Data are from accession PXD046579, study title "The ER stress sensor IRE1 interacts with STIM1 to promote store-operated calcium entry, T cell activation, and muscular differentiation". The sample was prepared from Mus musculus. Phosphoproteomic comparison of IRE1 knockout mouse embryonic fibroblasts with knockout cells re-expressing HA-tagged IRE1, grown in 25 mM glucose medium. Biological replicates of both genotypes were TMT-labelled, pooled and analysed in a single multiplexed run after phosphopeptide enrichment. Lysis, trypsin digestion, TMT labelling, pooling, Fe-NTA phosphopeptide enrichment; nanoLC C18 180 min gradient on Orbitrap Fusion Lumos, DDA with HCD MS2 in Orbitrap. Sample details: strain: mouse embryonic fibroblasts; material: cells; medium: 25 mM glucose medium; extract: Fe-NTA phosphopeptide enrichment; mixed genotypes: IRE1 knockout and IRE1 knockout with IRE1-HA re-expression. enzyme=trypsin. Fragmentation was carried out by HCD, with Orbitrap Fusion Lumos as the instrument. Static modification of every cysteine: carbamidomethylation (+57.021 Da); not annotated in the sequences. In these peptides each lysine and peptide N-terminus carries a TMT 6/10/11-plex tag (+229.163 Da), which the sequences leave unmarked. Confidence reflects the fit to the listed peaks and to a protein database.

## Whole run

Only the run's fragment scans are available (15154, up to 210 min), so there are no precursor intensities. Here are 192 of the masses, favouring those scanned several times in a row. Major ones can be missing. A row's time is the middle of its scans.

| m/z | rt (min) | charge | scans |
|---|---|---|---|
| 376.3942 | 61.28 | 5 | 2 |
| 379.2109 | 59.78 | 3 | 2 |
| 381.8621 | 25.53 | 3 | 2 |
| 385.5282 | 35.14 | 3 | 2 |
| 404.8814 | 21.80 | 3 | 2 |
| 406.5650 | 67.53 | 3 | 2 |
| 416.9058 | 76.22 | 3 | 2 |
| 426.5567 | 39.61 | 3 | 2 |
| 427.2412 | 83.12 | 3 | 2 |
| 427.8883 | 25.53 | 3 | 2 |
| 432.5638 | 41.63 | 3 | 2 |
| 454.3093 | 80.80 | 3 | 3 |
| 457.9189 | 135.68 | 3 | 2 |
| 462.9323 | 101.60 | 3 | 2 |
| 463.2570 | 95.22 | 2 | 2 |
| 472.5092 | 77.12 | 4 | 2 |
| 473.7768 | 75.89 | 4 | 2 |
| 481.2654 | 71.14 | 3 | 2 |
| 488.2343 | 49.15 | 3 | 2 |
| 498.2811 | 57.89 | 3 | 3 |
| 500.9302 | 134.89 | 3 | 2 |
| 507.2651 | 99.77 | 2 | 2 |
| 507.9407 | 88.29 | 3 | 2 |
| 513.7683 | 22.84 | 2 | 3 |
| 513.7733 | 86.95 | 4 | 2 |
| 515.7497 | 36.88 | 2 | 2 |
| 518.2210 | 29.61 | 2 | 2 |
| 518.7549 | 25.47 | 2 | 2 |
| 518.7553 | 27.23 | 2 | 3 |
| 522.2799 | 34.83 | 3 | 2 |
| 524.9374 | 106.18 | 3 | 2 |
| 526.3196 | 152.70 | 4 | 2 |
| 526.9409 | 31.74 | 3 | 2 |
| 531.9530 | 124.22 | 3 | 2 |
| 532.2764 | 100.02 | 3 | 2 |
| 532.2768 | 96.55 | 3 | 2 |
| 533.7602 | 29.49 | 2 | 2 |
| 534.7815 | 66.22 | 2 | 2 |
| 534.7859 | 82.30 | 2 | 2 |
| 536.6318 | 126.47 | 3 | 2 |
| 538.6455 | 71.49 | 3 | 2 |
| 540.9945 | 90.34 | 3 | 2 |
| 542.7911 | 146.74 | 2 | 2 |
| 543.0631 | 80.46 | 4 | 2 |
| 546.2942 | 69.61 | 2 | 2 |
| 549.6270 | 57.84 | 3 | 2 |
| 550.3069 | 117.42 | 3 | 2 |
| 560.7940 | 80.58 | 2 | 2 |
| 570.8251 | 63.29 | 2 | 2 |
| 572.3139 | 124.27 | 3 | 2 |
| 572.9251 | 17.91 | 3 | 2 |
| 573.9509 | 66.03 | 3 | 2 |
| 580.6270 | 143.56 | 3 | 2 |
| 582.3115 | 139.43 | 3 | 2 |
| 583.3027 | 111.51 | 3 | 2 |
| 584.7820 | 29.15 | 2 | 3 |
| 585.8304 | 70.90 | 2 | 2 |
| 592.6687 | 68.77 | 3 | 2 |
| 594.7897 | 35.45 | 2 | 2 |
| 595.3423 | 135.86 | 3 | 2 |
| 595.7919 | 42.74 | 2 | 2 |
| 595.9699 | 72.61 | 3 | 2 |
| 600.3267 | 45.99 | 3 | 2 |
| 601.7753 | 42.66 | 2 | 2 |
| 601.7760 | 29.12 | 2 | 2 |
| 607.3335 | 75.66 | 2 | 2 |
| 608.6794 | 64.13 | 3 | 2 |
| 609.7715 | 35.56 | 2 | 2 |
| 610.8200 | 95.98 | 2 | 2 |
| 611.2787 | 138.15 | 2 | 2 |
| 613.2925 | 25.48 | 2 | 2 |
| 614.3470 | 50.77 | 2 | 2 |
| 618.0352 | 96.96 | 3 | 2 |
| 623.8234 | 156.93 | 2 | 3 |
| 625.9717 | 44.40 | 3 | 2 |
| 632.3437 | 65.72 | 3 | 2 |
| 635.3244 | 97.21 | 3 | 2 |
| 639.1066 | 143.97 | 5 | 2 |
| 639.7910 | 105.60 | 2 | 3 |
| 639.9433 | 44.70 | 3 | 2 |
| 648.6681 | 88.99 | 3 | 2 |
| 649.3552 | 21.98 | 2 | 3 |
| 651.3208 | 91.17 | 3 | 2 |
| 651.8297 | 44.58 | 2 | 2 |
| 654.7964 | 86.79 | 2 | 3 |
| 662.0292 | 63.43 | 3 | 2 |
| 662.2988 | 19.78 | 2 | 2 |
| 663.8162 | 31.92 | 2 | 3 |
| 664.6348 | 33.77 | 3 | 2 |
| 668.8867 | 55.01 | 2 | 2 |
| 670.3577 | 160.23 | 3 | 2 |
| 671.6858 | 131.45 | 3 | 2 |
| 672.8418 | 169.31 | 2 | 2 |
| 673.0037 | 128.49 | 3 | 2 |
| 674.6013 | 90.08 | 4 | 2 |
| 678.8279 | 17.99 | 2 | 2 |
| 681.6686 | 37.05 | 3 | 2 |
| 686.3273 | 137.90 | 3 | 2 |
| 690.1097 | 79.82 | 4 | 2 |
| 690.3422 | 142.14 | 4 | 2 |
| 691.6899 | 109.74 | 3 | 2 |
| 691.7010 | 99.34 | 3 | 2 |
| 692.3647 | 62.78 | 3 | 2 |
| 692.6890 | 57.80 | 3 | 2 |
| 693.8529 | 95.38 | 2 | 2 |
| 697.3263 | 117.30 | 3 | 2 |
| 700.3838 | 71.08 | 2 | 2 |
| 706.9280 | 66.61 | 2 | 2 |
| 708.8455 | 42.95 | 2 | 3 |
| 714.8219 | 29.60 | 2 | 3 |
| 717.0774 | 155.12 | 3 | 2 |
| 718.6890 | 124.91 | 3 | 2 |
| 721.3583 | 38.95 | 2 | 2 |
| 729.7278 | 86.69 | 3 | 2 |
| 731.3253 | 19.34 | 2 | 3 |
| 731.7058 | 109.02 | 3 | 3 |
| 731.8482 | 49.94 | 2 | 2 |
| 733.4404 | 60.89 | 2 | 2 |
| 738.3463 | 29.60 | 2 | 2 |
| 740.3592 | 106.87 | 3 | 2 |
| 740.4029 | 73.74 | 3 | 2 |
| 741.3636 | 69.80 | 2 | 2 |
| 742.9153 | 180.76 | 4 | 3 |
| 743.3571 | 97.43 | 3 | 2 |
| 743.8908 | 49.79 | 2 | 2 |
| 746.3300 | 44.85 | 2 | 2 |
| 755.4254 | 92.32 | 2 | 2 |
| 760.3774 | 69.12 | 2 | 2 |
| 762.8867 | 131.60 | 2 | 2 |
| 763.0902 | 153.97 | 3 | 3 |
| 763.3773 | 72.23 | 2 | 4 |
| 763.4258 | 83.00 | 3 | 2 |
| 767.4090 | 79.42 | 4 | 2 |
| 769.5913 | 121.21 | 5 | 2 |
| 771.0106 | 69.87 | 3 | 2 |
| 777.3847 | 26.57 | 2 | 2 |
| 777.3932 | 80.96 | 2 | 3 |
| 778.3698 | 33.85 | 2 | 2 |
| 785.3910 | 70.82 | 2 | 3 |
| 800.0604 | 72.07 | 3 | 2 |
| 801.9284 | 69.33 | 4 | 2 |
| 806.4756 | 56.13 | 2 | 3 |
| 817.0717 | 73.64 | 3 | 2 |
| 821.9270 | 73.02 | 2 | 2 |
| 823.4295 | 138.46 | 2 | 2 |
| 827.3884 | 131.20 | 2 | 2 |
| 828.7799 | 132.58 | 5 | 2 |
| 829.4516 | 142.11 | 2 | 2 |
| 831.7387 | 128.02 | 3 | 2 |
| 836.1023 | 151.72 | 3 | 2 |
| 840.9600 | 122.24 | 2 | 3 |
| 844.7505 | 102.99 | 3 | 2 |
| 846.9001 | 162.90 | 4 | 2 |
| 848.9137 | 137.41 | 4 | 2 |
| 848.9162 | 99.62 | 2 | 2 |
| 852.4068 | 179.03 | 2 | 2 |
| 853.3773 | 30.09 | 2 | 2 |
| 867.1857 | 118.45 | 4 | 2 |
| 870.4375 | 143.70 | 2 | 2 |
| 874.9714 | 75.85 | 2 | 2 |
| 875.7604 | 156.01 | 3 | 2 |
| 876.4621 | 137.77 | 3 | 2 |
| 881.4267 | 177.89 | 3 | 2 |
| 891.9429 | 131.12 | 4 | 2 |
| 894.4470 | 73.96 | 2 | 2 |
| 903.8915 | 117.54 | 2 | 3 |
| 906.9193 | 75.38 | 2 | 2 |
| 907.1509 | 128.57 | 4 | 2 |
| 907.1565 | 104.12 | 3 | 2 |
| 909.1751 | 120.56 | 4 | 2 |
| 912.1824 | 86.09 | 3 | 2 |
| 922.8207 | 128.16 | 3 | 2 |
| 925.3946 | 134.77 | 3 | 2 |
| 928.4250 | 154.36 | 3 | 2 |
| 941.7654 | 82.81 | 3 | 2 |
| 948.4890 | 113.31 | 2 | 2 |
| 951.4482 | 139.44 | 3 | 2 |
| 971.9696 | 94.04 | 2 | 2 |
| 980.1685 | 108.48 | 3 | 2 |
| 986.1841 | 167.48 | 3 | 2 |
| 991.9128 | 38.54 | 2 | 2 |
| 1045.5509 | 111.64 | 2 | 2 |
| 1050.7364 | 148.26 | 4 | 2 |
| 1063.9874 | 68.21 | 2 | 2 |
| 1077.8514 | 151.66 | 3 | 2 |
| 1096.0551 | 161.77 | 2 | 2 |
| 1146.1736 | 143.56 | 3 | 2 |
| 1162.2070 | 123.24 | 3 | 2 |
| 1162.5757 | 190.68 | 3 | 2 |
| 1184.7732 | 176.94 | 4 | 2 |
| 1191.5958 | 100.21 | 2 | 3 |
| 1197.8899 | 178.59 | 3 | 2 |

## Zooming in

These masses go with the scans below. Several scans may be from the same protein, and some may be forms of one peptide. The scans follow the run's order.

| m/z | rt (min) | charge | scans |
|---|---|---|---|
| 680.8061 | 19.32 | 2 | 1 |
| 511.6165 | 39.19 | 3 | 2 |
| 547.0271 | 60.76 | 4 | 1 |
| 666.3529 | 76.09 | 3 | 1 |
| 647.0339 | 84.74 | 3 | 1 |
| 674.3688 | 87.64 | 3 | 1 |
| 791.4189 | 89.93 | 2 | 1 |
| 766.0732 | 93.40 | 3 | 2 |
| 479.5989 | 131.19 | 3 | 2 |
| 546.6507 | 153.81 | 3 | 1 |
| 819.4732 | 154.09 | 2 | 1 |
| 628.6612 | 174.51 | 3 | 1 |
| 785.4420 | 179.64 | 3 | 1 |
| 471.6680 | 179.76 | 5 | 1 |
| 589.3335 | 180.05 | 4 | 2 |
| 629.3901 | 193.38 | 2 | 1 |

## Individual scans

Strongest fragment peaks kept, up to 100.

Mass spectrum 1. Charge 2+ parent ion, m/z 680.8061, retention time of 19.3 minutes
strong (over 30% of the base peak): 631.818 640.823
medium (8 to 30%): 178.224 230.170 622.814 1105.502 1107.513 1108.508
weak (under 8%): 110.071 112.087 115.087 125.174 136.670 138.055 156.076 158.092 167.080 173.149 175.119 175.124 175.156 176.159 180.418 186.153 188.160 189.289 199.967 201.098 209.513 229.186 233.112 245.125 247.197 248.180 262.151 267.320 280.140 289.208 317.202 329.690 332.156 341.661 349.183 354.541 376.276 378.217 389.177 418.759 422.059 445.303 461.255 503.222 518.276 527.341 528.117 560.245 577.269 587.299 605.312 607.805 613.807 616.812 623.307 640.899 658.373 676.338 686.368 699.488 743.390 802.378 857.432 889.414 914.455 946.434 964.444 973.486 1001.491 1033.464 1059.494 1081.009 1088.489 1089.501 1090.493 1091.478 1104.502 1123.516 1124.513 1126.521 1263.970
Peptide call: SGSGS[Phospho]VGNGSSR
Match confidence: near certain, 99%
Alternatives: none
Source protein: Bcl-2-associated transcription factor 1 (Bclaf1, Q8K019)
Annotated peaks:
* 631.82 = precursor-H3PO4++
* 230.17 = tag ion
* 175.12 = y1+
* 587.30 = b5-H3PO4+
* 946.43 = y11-H3PO4+
* 743.39 = b7-H3PO4+
* 245.13 = y2-NH3+
* 577.27 = y6+
* 317.20 = b1+
* 686.37 = b6-H3PO4+
* 503.22 = y5-NH3+
* 112.09 = immonium R-NH3
* 158.09 = y1-NH3+
* 518.28 = b4+
* 289.21 = a1+
* 676.34 = y7+
* 389.18 = y4-NH3+
* 461.26 = b3+
* 857.43 = b8-H3PO4+
* 262.15 = y2+
* 802.38 = y9-H3PO4+
* 889.41 = y10-H3PO4+
* 349.18 = y3+
* 560.25 = y6-NH3+
* 914.46 = b9-H3PO4+
* 1001.49 = b10-H3PO4+
* 332.16 = y3-NH3+

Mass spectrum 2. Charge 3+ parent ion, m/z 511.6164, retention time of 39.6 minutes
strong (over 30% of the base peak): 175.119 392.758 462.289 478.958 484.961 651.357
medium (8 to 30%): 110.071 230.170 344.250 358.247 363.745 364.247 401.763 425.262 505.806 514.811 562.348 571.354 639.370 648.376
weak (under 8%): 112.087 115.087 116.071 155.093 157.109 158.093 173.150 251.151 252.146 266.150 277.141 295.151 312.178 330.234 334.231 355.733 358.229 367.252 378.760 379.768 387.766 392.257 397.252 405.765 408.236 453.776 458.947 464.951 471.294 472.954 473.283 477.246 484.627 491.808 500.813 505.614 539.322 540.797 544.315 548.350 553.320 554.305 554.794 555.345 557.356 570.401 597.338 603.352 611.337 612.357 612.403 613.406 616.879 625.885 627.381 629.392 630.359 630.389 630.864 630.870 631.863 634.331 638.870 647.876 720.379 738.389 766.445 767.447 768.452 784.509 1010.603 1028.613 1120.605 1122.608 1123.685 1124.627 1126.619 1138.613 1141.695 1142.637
Peptide call: QKS[Phospho]PEIHR
Match confidence: near certain, 99%
Alternatives: none
Source protein: Bcl-2-associated transcription factor 1 (Bclaf1, Q8K019)
Annotated peaks:
* 478.96 = precursor-H3PO4+++
* 392.76 = b3-H3PO4++
* 175.12 = y1+
* 651.36 = y5+
* 505.81 = b5-H3PO4++
* 230.17 = tag ion
* 110.07 = immonium H
* 425.26 = y3+
* 562.35 = b6-H3PO4++
* 358.25 = b2++
* 358.23 = b1+
* 295.15 = y2-NH3+
* 312.18 = y2+
* 330.23 = a1+
* 539.32 = y7-H3PO4++
* 720.38 = y6-H3PO4+
* 634.33 = y5-NH3+
* 554.79 = b5++
* 158.09 = y1-NH3+
* 1010.60 = b5-H3PO4+
* 157.11 = y1-H2O+
* 112.09 = immonium R-NH3
* 1123.69 = b6-H3PO4+
* 505.61 = precursor-H2O+++
* 784.51 = b3-H3PO4+
* 611.34 = b6++
* 408.24 = y3-NH3+
* 554.31 = y4+
* 477.25 = int PEIH

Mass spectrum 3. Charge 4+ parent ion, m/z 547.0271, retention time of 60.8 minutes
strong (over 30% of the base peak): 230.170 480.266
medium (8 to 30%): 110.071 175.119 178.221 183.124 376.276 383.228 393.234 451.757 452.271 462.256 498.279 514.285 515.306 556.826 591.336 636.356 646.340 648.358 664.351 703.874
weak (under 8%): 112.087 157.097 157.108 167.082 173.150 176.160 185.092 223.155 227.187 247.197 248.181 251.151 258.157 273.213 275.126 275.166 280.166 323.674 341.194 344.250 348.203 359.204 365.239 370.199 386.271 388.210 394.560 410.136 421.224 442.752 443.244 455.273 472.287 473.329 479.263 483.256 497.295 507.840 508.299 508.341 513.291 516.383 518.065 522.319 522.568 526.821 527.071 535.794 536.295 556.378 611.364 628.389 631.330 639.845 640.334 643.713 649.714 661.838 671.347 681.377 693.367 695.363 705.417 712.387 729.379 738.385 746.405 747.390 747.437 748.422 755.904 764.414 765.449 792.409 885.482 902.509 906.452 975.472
Peptide call: YSPSQNS[Phospho]PIHHIPSRR
Match confidence: near certain, 99%
Alternatives: none
Source protein: Bcl-2-associated transcription factor 1 (Bclaf1, Q8K019)
Annotated peaks:
* 480.27 = b2+
* 230.17 = tag ion
* 175.12 = y1+
* 393.23 = b1+
* 515.31 = y4+
* 664.35 = b4+
* 556.83 = y9++
* 451.76 = y7++
* 648.36 = y11-H3PO4++
* 646.34 = b4-H2O+
* 498.28 = y4-NH3+
* 110.07 = immonium H
* 591.34 = y10-H3PO4++
* 452.27 = a2+
* 636.36 = a4+
* 383.23 = y6++
* 462.26 = b2-H2O+
* 112.09 = immonium R-NH3
* 748.42 = y6-NH3+
* 628.39 = y5+
* 792.41 = b5+
* 365.24 = a1+
* 508.30 = y8++
* 497.30 = y4-H2O+
* 975.47 = b7-H3PO4+
* 223.16 = int IH-CO
* 258.16 = y4++
* 443.24 = y7-NH3++
* 765.45 = y6+
* 251.15 = int IH
* 348.20 = int PIH
* 167.08 = int SP-H2O
* 906.45 = b6+
* 611.36 = y5-NH3+
* 885.48 = y7-NH3+
* 712.39 = y12-H3PO4++
* 755.90 = y13-H3PO4++
* 157.10 = int SP-CO
* 341.19 = int PSR
* 388.21 = int IHH
* 157.11 = y1-H2O+
* 275.13 = int HH
* 902.51 = y7+
* 764.41 = a5+
* 442.75 = y7-H2O++
* 185.09 = int SP
* 661.84 = b10-H3PO4++
* 747.44 = y6-H2O+

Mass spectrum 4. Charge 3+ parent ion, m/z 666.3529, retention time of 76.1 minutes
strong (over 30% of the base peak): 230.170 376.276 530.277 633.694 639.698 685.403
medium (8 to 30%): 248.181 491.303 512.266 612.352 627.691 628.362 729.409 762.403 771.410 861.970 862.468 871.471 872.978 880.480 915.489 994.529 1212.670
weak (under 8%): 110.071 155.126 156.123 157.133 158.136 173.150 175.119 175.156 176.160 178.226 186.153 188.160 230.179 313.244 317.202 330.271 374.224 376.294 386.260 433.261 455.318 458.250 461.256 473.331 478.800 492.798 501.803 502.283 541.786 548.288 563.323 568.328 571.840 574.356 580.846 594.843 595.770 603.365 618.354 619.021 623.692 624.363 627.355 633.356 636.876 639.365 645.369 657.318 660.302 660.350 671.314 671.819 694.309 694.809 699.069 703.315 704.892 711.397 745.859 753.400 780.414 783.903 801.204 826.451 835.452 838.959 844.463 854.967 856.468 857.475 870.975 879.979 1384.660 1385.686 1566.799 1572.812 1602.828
Peptide call: SGSS[Phospho]PKWTHDK
Match confidence: near certain, 99%
Alternatives: none
Source protein: Bcl-2-associated transcription factor 1 (Bclaf1, Q8K019)
Annotated peaks:
* 633.69 = precursor-H3PO4+++
* 230.17 = tag ion
* 685.40 = y7++
* 530.28 = b4-H3PO4+
* 376.28 = y1+
* 628.36 = y3+
* 729.41 = y4+
* 915.49 = y5+
* 491.30 = y2+
* 762.40 = b10-H3PO4++
* 994.53 = int PKWTHD
* 374.22 = b2+
* 317.20 = b1+
* 433.26 = a3+
* 636.88 = y6++
* 461.26 = b3+
* 492.80 = b6-H3PO4++
* 541.79 = b6++
* 110.07 = immonium H
* 660.35 = precursor-H2O+++
* 704.89 = b9-H3PO4++
* 458.25 = y5++
* 711.40 = y4-H2O+

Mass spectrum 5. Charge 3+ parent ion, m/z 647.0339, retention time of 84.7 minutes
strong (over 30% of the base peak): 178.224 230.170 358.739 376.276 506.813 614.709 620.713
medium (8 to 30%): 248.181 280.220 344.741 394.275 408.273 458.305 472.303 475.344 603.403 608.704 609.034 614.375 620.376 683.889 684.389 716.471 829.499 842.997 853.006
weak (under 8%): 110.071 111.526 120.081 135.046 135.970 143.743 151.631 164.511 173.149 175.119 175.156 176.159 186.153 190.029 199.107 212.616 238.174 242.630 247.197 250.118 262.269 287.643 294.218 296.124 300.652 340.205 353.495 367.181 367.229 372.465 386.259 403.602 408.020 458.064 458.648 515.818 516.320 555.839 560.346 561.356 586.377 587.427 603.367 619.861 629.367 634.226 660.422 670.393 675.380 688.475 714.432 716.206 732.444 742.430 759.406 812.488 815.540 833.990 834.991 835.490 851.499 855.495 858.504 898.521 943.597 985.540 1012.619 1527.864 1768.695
Peptide call: KEVQS[Phospho]PEQVK
Match confidence: near certain, 99%
Alternatives: none
Source protein: Bcl-2-associated transcription factor 1 (Bclaf1, Q8K019)
Annotated peaks:
* 230.17 = tag ion
* 506.81 = b5-H3PO4++
* 376.28 = y1+
* 358.74 = b2++
* 829.50 = y5+
* 614.38 = precursor-H3PO4+++
* 472.30 = b4++
* 475.34 = y2+
* 408.27 = b3++
* 603.40 = y3+
* 684.39 = b8-H3PO4++ M+1
* 683.89 = b8-H3PO4++
* 716.47 = b2+
* 732.44 = y4+
* 294.22 = b1++
* 1012.62 = b5-H3PO4+
* 586.38 = y3-NH3+
* 587.43 = b1+
* 943.60 = b4+
* 898.52 = y6-H3PO4+
* 688.48 = a2+
* 714.43 = y4-H2O+
* 815.54 = b3+
* 619.86 = b7-H3PO4++
* 238.17 = y2++

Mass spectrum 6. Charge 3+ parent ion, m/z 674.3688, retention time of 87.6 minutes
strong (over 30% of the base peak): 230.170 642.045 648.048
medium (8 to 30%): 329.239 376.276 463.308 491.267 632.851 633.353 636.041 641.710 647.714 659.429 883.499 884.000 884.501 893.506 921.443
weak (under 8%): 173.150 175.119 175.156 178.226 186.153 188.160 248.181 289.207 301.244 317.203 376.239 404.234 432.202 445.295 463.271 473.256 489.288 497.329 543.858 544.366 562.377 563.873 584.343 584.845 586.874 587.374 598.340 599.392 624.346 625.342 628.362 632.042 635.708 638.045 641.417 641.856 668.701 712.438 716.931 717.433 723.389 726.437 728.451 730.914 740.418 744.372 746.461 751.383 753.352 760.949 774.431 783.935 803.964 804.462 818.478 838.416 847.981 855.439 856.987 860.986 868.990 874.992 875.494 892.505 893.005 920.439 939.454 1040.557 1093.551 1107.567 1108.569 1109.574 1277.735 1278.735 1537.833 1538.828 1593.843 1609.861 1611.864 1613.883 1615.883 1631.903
Peptide call: SSSPYSKS[Phospho]PVSK
Match confidence: near certain, 98%
Alternatives: none
Source protein: Bcl-2-associated transcription factor 1 (Bclaf1, Q8K019)
Annotated peaks:
* 230.17 = tag ion
* 641.71 = precursor-H3PO4+++
* 659.43 = y4+
* 633.35 = b8-H3PO4++ M+1
* 632.85 = b8-H3PO4++
* 463.31 = y2+
* 491.27 = b3+
* 376.28 = y1+
* 317.20 = b1+
* 463.27 = a3+
* 717.43 = y9-H3PO4++ M+1
* 751.38 = b5+
* 404.23 = b2+
* 598.34 = b7++
* 728.45 = y5-H3PO4+
* 668.70 = precursor-NH3+++
* 716.93 = y9-H3PO4++
* 289.21 = a1+
* 473.26 = b3-H2O+
* 838.42 = b6+
* 804.46 = y11-H3PO4++ M+1
* 544.37 = y3-H2O+
* 587.37 = y7-H3PO4++ M+1
* 376.24 = a2+
* 774.43 = b11-H3PO4++
* 723.39 = a5+
* 562.38 = y3+
* 730.91 = b10-H3PO4++
* 641.42 = y4-H2O+
* 803.96 = y11-H3PO4++
* 586.87 = y7-H3PO4++
* 445.30 = y2-H2O+

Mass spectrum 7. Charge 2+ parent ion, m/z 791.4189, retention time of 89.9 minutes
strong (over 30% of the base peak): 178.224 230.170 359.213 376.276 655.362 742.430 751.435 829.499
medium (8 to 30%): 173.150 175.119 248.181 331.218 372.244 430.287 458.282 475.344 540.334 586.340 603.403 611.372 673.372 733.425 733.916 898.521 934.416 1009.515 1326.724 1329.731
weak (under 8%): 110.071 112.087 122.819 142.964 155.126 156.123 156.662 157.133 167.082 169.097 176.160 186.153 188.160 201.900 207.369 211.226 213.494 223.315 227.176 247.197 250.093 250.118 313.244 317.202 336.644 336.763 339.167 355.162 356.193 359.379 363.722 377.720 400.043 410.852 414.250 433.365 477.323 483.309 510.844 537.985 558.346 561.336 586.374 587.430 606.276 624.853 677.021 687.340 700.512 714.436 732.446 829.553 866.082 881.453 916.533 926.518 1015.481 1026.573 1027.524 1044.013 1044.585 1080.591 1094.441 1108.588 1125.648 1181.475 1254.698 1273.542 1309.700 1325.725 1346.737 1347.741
Relative to scan 5, this peptide measures about 357.26 Da lighter. The peaks in common include scan 5's y1+, y2+, y3+, y4+ and y5+. Moved by the same mass: that scan's b2+ to 359.21 (b1+ here), b3+ to 458.28 (b2+ here), b4+ to 586.34 (b3+ here).
Peptide call: EVQS[Phospho]PEQVK
Match confidence: near certain, 99%
Alternatives: none
Source protein: Bcl-2-associated transcription factor 1 (Bclaf1, Q8K019)
Annotated peaks:
* 230.17 = tag ion
* 742.43 = precursor-H3PO4++
* 655.36 = b4-H3PO4+
* 829.50 = y5+
* 359.21 = b1+
* 376.28 = y1+
* 458.28 = b2+
* 586.34 = b3+
* 331.22 = a1+
* 603.40 = y3+
* 475.34 = y2+
* 898.52 = y6-H3PO4+
* 430.29 = a2+
* 1009.52 = b7-H3PO4+
* 1026.57 = y7-H3PO4+
* 732.45 = y4+
* 355.16 = int PEQ
* 558.35 = a3+
* 714.44 = y4-H2O+
* 881.45 = b6-H3PO4+
* 1125.65 = y8-H3PO4+
* 586.37 = y3-NH3+
* 1108.59 = b8-H3PO4+

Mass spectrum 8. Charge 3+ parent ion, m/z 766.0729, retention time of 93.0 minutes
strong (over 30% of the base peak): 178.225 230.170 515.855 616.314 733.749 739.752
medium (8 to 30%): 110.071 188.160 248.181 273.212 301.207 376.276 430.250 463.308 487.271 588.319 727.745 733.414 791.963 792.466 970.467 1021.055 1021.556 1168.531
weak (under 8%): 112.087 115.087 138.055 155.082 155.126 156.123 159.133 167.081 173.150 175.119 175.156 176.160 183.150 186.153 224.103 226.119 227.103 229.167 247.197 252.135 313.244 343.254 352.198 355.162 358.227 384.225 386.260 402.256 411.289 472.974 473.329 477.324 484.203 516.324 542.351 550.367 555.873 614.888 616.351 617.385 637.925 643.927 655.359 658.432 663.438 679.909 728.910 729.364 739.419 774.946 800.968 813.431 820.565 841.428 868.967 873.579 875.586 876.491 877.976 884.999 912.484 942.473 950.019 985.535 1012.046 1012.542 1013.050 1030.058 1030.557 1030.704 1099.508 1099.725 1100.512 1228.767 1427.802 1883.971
Peptide call: AEGEPQEES[Phospho]PLKSK
Match confidence: near certain, 99%
Alternatives: none
Source protein: Bcl-2-associated transcription factor 1 (Bclaf1, Q8K019)
Annotated peaks:
* 230.17 = tag ion
* 616.31 = b4+
* 515.86 = y5++
* 376.28 = y1+
* 588.32 = a4+
* 463.31 = y2+
* 792.47 = y10-H3PO4++ M+1
* 430.25 = b2+
* 301.21 = b1+
* 733.41 = precursor-H3PO4+++
* 487.27 = b3+
* 1168.53 = b9-H3PO4+
* 970.47 = b7+
* 273.21 = a1+
* 791.96 = y10-H3PO4++
* 841.43 = b6+
* 402.26 = a2+
* 614.89 = y7-H3PO4++
* 942.47 = a7+
* 820.57 = y3+
* 1030.70 = y5+
* 355.16 = int EPQ
* 1099.73 = y6-H3PO4+
* 1100.51 = b8+ M+1
* 484.20 = int EPQE
* 885.00 = y12-H3PO4++
* 550.37 = y6-H3PO4++
* 1099.51 = b8+
* 813.43 = a6+
* 655.36 = y7-NH3++
* 1228.77 = y7-H3PO4+

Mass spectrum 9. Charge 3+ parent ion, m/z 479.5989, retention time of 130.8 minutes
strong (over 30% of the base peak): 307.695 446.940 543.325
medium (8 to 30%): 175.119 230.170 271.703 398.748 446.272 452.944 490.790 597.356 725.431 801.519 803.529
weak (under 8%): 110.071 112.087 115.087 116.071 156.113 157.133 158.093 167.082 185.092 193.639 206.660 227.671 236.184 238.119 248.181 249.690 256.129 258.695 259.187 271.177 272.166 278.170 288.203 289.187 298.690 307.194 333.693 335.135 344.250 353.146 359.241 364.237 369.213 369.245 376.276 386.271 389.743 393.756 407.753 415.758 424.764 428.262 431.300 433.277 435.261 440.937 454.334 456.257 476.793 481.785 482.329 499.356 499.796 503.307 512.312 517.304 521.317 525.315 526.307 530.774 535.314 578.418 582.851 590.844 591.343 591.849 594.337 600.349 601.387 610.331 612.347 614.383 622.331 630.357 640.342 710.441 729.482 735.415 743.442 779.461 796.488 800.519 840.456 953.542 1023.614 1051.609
Peptide call: RIDIS[Phospho]PSALR
Match confidence: near certain, 99%
Alternatives: none
Source protein: Bcl-2-associated transcription factor 1 (Bclaf1, Q8K019)
Annotated peaks:
* 307.70 = b3++
* 446.94 = precursor-H3PO4+++
* 543.33 = y5+
* 398.75 = b5-H3PO4++
* 175.12 = y1+
* 597.36 = b3-NH3+
* 725.43 = y7-H3PO4+
* 446.27 = y4+
* 490.79 = b7-H3PO4++
* 230.17 = tag ion
* 193.64 = b1++
* 612.35 = y6-H3PO4+
* 482.33 = b2-NH3+
* 271.18 = y2-NH3+
* 158.09 = y1-NH3+
* 359.24 = y3+
* 614.38 = b3+
* 256.13 = int PSA
* 298.69 = b3-H2O++
* 364.24 = b4++
* 288.20 = y2+
* 525.32 = y5-H2O+
* 272.17 = y5++
* 840.46 = y8-H3PO4+
* 167.08 = int PS-H2O
* 238.12 = int PSA-H2O
* 386.27 = b1+
* 710.44 = b4-NH3+
* 499.36 = b2+
* 796.49 = b5-H3PO4+
* 953.54 = y9-H3PO4+
* 530.77 = b7-H2O++
* 582.85 = b9-H3PO4++
* 1051.61 = b8-H3PO4+
* 112.09 = immonium R-NH3
* 428.26 = y4-H2O+
* 369.21 = int PSAL
* 185.09 = int PS

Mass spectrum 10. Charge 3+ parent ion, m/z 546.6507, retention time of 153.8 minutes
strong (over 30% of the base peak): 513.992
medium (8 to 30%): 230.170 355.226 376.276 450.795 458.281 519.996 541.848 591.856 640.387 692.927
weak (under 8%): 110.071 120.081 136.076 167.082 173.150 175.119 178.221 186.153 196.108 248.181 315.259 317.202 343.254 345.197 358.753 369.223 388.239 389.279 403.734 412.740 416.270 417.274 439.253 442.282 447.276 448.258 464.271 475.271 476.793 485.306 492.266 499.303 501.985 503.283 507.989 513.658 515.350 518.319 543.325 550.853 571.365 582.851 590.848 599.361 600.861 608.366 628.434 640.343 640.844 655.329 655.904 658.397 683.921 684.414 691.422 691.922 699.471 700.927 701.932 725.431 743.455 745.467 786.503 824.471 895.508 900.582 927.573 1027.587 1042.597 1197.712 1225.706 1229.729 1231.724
Peptide call: IDIS[Phospho]PSALRK
Match confidence: near certain, 99%
Alternatives: none
Source protein: Bcl-2-associated transcription factor 1 (Bclaf1, Q8K019)
Annotated peaks:
* 513.99 = precursor-H3PO4+++
* 450.80 = y6++
* 230.17 = tag ion
* 541.85 = y8-H3PO4++
* 458.28 = b2+
* 640.39 = b4-H3PO4+
* 376.28 = y1+
* 599.36 = y9-H3PO4++
* 515.35 = y2-NH3+
* 628.43 = y3-NH3+
* 343.25 = b1+
* 699.47 = y4-NH3+
* 786.50 = y5-NH3+
* 315.26 = a1+
* 895.51 = b7-H3PO4+
* 824.47 = b6-H3PO4+
* 442.28 = y6-NH3++
* 571.37 = b3+
* 358.75 = y4++
* 1197.71 = y9-H3PO4+
* 485.31 = y7-H3PO4++
* 582.85 = b9-H3PO4++
* 900.58 = y6+

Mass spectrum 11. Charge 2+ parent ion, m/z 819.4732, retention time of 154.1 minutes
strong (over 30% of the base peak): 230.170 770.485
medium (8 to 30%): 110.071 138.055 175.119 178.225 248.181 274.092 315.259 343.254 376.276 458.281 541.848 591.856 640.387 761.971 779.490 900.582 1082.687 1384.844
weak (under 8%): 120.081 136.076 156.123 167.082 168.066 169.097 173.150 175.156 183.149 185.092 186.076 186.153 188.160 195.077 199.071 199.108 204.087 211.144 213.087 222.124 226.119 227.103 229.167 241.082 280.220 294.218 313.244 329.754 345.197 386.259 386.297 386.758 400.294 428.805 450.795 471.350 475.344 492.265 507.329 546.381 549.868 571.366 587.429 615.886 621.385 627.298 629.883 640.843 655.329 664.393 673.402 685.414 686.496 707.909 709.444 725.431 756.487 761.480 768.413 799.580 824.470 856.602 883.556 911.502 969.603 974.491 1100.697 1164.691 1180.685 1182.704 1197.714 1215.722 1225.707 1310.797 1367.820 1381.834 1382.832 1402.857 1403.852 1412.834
Same neutral mass as scan 10, in a different charge state and at about the same time. Recurring here: scan 10's b1+, b2+, b3+, y1+, y6+ and y6++.
Peptide call: IDIS[Phospho]PSALRK
Match confidence: near certain, 99%
Alternatives: none
Source protein: Bcl-2-associated transcription factor 1 (Bclaf1, Q8K019)
Annotated peaks:
* 770.49 = precursor-H3PO4++
* 230.17 = tag ion
* 376.28 = y1+
* 458.28 = b2+
* 900.58 = y6+
* 640.39 = b4-H3PO4+
* 1082.69 = y8-H3PO4+
* 541.85 = y8-H3PO4++
* 315.26 = a1+
* 343.25 = b1+
* 1197.71 = y9-H3PO4+
* 883.56 = y6-NH3+
* 450.80 = y6++
* 969.60 = y7-H3PO4+
* 1164.69 = b9-H3PO4+
* 824.47 = b6-H3PO4+
* 571.37 = b3+

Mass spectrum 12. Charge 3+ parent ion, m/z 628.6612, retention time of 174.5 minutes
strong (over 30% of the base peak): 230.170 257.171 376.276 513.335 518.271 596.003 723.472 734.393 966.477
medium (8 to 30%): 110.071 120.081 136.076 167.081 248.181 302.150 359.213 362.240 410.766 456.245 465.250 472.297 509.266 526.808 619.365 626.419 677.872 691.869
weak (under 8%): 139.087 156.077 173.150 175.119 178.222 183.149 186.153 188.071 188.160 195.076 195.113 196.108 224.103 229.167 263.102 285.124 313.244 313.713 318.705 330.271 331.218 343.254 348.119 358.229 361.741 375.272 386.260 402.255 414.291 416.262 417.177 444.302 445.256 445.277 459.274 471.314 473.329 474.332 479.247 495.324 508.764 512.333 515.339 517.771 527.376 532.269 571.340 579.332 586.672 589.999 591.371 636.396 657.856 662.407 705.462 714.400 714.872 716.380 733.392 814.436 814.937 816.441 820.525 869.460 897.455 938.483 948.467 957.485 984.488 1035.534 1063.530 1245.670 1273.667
Peptide call: ELFDYS[Phospho]PPLHK
Match confidence: near certain, 99%
Alternatives: none
Source protein: Bcl-2-associated transcription factor 1 (Bclaf1, Q8K019)
Annotated peaks:
* 734.39 = b4+
* 723.47 = y4+
* 513.34 = y2+
* 376.28 = y1+
* 230.17 = tag ion
* 966.48 = b6-H3PO4+
* 596.00 = precursor-H3PO4+++
* 257.17 = y2++
* 619.37 = b3+
* 626.42 = y3+
* 472.30 = b2+
* 410.77 = y5++
* 359.21 = b1+
* 136.08 = immonium Y
* 110.07 = immonium H
* 362.24 = y4++
* 526.81 = y7-H3PO4++
* 120.08 = immonium F
* 1063.53 = b7-H3PO4+
* 444.30 = a2+
* 331.22 = a1+
* 897.46 = b5+
* 820.53 = y5+
* 591.37 = a3+
* 313.71 = y3++
* 1273.67 = b9-H3PO4+
* 657.86 = y9-H3PO4++
* 714.40 = y10-H3PO4++
* 869.46 = a5+
* 445.28 = y6-H3PO4++
* 402.26 = y5-NH3++
* 495.32 = y2-H2O+
* 716.38 = b4-H2O+
* 263.10 = int FD
* 705.46 = y4-H2O+
* 195.11 = int PP
* 445.26 = int PPLH

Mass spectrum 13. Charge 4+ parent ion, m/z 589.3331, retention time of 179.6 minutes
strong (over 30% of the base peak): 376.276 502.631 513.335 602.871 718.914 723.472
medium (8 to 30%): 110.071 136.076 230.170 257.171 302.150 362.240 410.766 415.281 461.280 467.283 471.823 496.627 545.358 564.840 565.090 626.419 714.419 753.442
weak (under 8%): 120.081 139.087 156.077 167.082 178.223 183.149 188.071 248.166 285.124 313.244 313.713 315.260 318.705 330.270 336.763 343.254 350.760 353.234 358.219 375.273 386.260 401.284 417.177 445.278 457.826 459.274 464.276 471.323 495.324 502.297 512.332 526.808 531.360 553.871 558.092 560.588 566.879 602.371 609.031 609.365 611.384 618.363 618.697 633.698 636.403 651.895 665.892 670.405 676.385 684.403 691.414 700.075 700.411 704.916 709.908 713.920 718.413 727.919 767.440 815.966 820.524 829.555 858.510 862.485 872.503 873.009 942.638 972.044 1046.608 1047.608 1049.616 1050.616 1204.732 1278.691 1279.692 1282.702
Compared with scan 12, this peptide measures about 470.34 Da heavier. Shared peaks include that scan's y2+, y2++, y3+, y3++, y4+, y4++, y5+ and y5++. Shifted by that mass: that scan's b1+ to 829.56 (b3+ here), b2+ to 942.64 (b4+ here), b4+ to 1204.73 (b6+ here).
Peptide call: LKELFDYS[Phospho]PPLHK
Match confidence: near certain, 99%
Alternatives: none
Source protein: Bcl-2-associated transcription factor 1 (Bclaf1, Q8K019)
Annotated peaks:
* 602.87 = b6++
* 513.34 = y2+
* 376.28 = y1+
* 723.47 = y4+
* 718.91 = b8-H3PO4++
* 230.17 = tag ion
* 257.17 = y2++
* 565.09 = precursor-H3PO4++++ M+1
* 410.77 = y5++
* 626.42 = y3+
* 545.36 = b5++
* 471.82 = b4++
* 415.28 = b3++
* 564.84 = precursor-H3PO4++++
* 110.07 = immonium H
* 362.24 = y4++
* 136.08 = immonium Y
* 767.44 = b9-H3PO4++
* 526.81 = y7-H3PO4++
* 684.40 = b7++
* 313.71 = y3++
* 120.08 = immonium F
* 343.25 = b1+
* 1204.73 = b6+
* 350.76 = b2++
* 820.52 = y5+
* 873.01 = b11-H3PO4++ M+1
* 315.26 = a1+
* 495.32 = y2-H2O+
* 815.97 = b10-H3PO4++
* 872.50 = b11-H3PO4++
* 445.28 = y6-H3PO4++
* 942.64 = b4+
* 829.56 = b3+

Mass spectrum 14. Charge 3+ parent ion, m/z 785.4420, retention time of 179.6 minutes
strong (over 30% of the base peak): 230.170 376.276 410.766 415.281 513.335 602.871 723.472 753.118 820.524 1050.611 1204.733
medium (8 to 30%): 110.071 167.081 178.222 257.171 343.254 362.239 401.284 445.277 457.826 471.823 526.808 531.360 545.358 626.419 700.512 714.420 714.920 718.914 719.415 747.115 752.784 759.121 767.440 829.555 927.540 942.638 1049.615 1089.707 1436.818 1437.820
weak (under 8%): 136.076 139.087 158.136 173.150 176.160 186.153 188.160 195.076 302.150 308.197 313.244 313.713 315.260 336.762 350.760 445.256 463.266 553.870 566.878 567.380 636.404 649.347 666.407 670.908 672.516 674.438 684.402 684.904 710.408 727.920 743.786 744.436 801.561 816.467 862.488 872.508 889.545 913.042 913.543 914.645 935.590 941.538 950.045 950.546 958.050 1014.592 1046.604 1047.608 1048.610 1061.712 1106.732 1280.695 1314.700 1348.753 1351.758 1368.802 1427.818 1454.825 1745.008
The same neutral mass as scan 13, at another charge and at about the same time. Shared peaks include scan 13's y2+, y2++, y3+, y3++, y4+, y4++, y5+ and y5++.
Peptide call: LKELFDYS[Phospho]PPLHK
Match confidence: near certain, 99%
Alternatives: none
Source protein: Bcl-2-associated transcription factor 1 (Bclaf1, Q8K019)
Annotated peaks:
* 602.87 = b6++
* 230.17 = tag ion
* 723.47 = y4+
* 376.28 = y1+
* 513.34 = y2+
* 410.77 = y5++
* 1204.73 = b6+
* 820.52 = y5+
* 415.28 = b3++
* 719.42 = b8-H3PO4++ M+1
* 718.91 = b8-H3PO4++
* 626.42 = y3+
* 257.17 = y2++
* 471.82 = b4++
* 829.56 = b3+
* 752.78 = precursor-H3PO4+++
* 362.24 = y4++
* 1437.82 = b8-H3PO4+ M+1
* 942.64 = b4+
* 1436.82 = b8-H3PO4+
* 110.07 = immonium H
* 545.36 = b5++
* 767.44 = b9-H3PO4++
* 343.25 = b1+
* 700.51 = b2+
* 526.81 = y7-H3PO4++
* 1089.71 = b5+
* 445.28 = y6-H3PO4++
* 889.55 = y6-H3PO4+
* 350.76 = b2++
* 313.71 = y3++
* 315.26 = a1+
* 1061.71 = a5+
* 445.26 = int PPLH
* 801.56 = a3+
* 1314.70 = y9-H3PO4+
* 914.65 = a4+
* 872.51 = b11-H3PO4++
* 684.90 = b7++ M+1
* 136.08 = immonium Y
* 308.20 = int PPL
* 672.52 = a2+
* 684.40 = b7++

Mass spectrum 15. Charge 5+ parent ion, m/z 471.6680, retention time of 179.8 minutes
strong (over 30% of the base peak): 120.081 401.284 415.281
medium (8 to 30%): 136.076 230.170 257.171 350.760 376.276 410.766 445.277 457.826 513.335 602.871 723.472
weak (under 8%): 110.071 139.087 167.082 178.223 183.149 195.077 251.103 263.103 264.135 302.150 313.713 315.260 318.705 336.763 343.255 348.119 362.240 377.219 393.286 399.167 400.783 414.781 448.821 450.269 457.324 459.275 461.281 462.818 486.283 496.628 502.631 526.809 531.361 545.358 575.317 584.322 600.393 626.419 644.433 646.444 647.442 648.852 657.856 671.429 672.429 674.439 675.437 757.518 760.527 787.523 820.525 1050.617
Same neutral mass as scan 13, in a different charge state and at about the same time. The peaks in common include scan 13's y2+, y2++, y3+, y3++, y4+, y4++, y5+ and y5++.
Peptide call: LKELFDYS[Phospho]PPLHK
Match confidence: near certain, 99%
Alternatives: none
Source protein: Bcl-2-associated transcription factor 1 (Bclaf1, Q8K019)
Annotated peaks:
* 415.28 = b3++
* 120.08 = immonium F
* 410.77 = y5++
* 376.28 = y1+
* 723.47 = y4+
* 350.76 = b2++
* 513.34 = y2+
* 445.28 = y6-H3PO4++
* 230.17 = tag ion
* 602.87 = b6++
* 136.08 = immonium Y
* 257.17 = y2++
* 362.24 = y4++
* 526.81 = y7-H3PO4++
* 626.42 = y3+
* 545.36 = b5++
* 584.32 = y8-H3PO4++
* 110.07 = immonium H
* 343.26 = b1+
* 657.86 = y9-H3PO4++
* 820.53 = y5+
* 315.26 = a1+
* 313.71 = y3++
* 462.82 = b4-H2O++
* 263.10 = int FD
* 600.39 = int KEL

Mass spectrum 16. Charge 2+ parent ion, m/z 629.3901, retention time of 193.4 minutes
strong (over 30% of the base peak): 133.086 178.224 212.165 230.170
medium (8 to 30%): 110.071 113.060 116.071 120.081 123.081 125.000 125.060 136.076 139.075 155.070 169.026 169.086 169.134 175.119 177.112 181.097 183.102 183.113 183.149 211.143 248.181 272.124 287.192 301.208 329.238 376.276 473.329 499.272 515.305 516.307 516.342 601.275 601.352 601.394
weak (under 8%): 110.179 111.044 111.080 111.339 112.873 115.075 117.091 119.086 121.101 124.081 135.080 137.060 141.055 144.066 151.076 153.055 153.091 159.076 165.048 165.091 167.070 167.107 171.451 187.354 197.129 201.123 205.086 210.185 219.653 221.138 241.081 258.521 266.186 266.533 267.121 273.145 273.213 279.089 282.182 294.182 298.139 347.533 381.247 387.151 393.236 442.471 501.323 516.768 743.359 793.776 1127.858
Peptide call: no peptide assigned

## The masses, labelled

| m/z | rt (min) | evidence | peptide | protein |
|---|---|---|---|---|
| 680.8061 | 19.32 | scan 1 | SGSGS[Phospho]VGNGSSR | Bclaf1 |
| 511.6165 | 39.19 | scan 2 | QKS[Phospho]PEIHR | Bclaf1 |
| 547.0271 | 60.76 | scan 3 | YSPSQNS[Phospho]PIHHIPSRR | Bclaf1 |
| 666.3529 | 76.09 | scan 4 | SGSS[Phospho]PKWTHDK | Bclaf1 |
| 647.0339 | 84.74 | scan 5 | KEVQS[Phospho]PEQVK | Bclaf1 |
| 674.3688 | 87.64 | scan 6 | SSSPYSKS[Phospho]PVSK | Bclaf1 |
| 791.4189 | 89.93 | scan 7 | EVQS[Phospho]PEQVK | Bclaf1 |
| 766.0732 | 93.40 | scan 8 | AEGEPQEES[Phospho]PLKSK | Bclaf1 |
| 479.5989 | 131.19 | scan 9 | RIDIS[Phospho]PSALR | Bclaf1 |
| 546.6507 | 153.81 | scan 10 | IDIS[Phospho]PSALRK | Bclaf1 |
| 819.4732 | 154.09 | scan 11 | IDIS[Phospho]PSALRK | Bclaf1 |
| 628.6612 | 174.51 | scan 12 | ELFDYS[Phospho]PPLHK | Bclaf1 |
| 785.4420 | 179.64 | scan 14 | LKELFDYS[Phospho]PPLHK | Bclaf1 |
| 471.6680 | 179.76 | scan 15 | LKELFDYS[Phospho]PPLHK | Bclaf1 |
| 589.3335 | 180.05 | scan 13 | LKELFDYS[Phospho]PPLHK | Bclaf1 |
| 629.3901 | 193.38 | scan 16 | not assigned | - |

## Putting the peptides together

- Scans 1, 2, 3, 4, 5, 6, 7, 8, 9, 10, 11, 12, 13, 14 and 15: 12 peptides of Bcl-2-associated transcription factor 1 (Bclaf1, Q8K019). These scans cover residues 146-157, 169-182, 271-298, 490-499, 503-515, 644-662 and 880-890 of its 919 residues.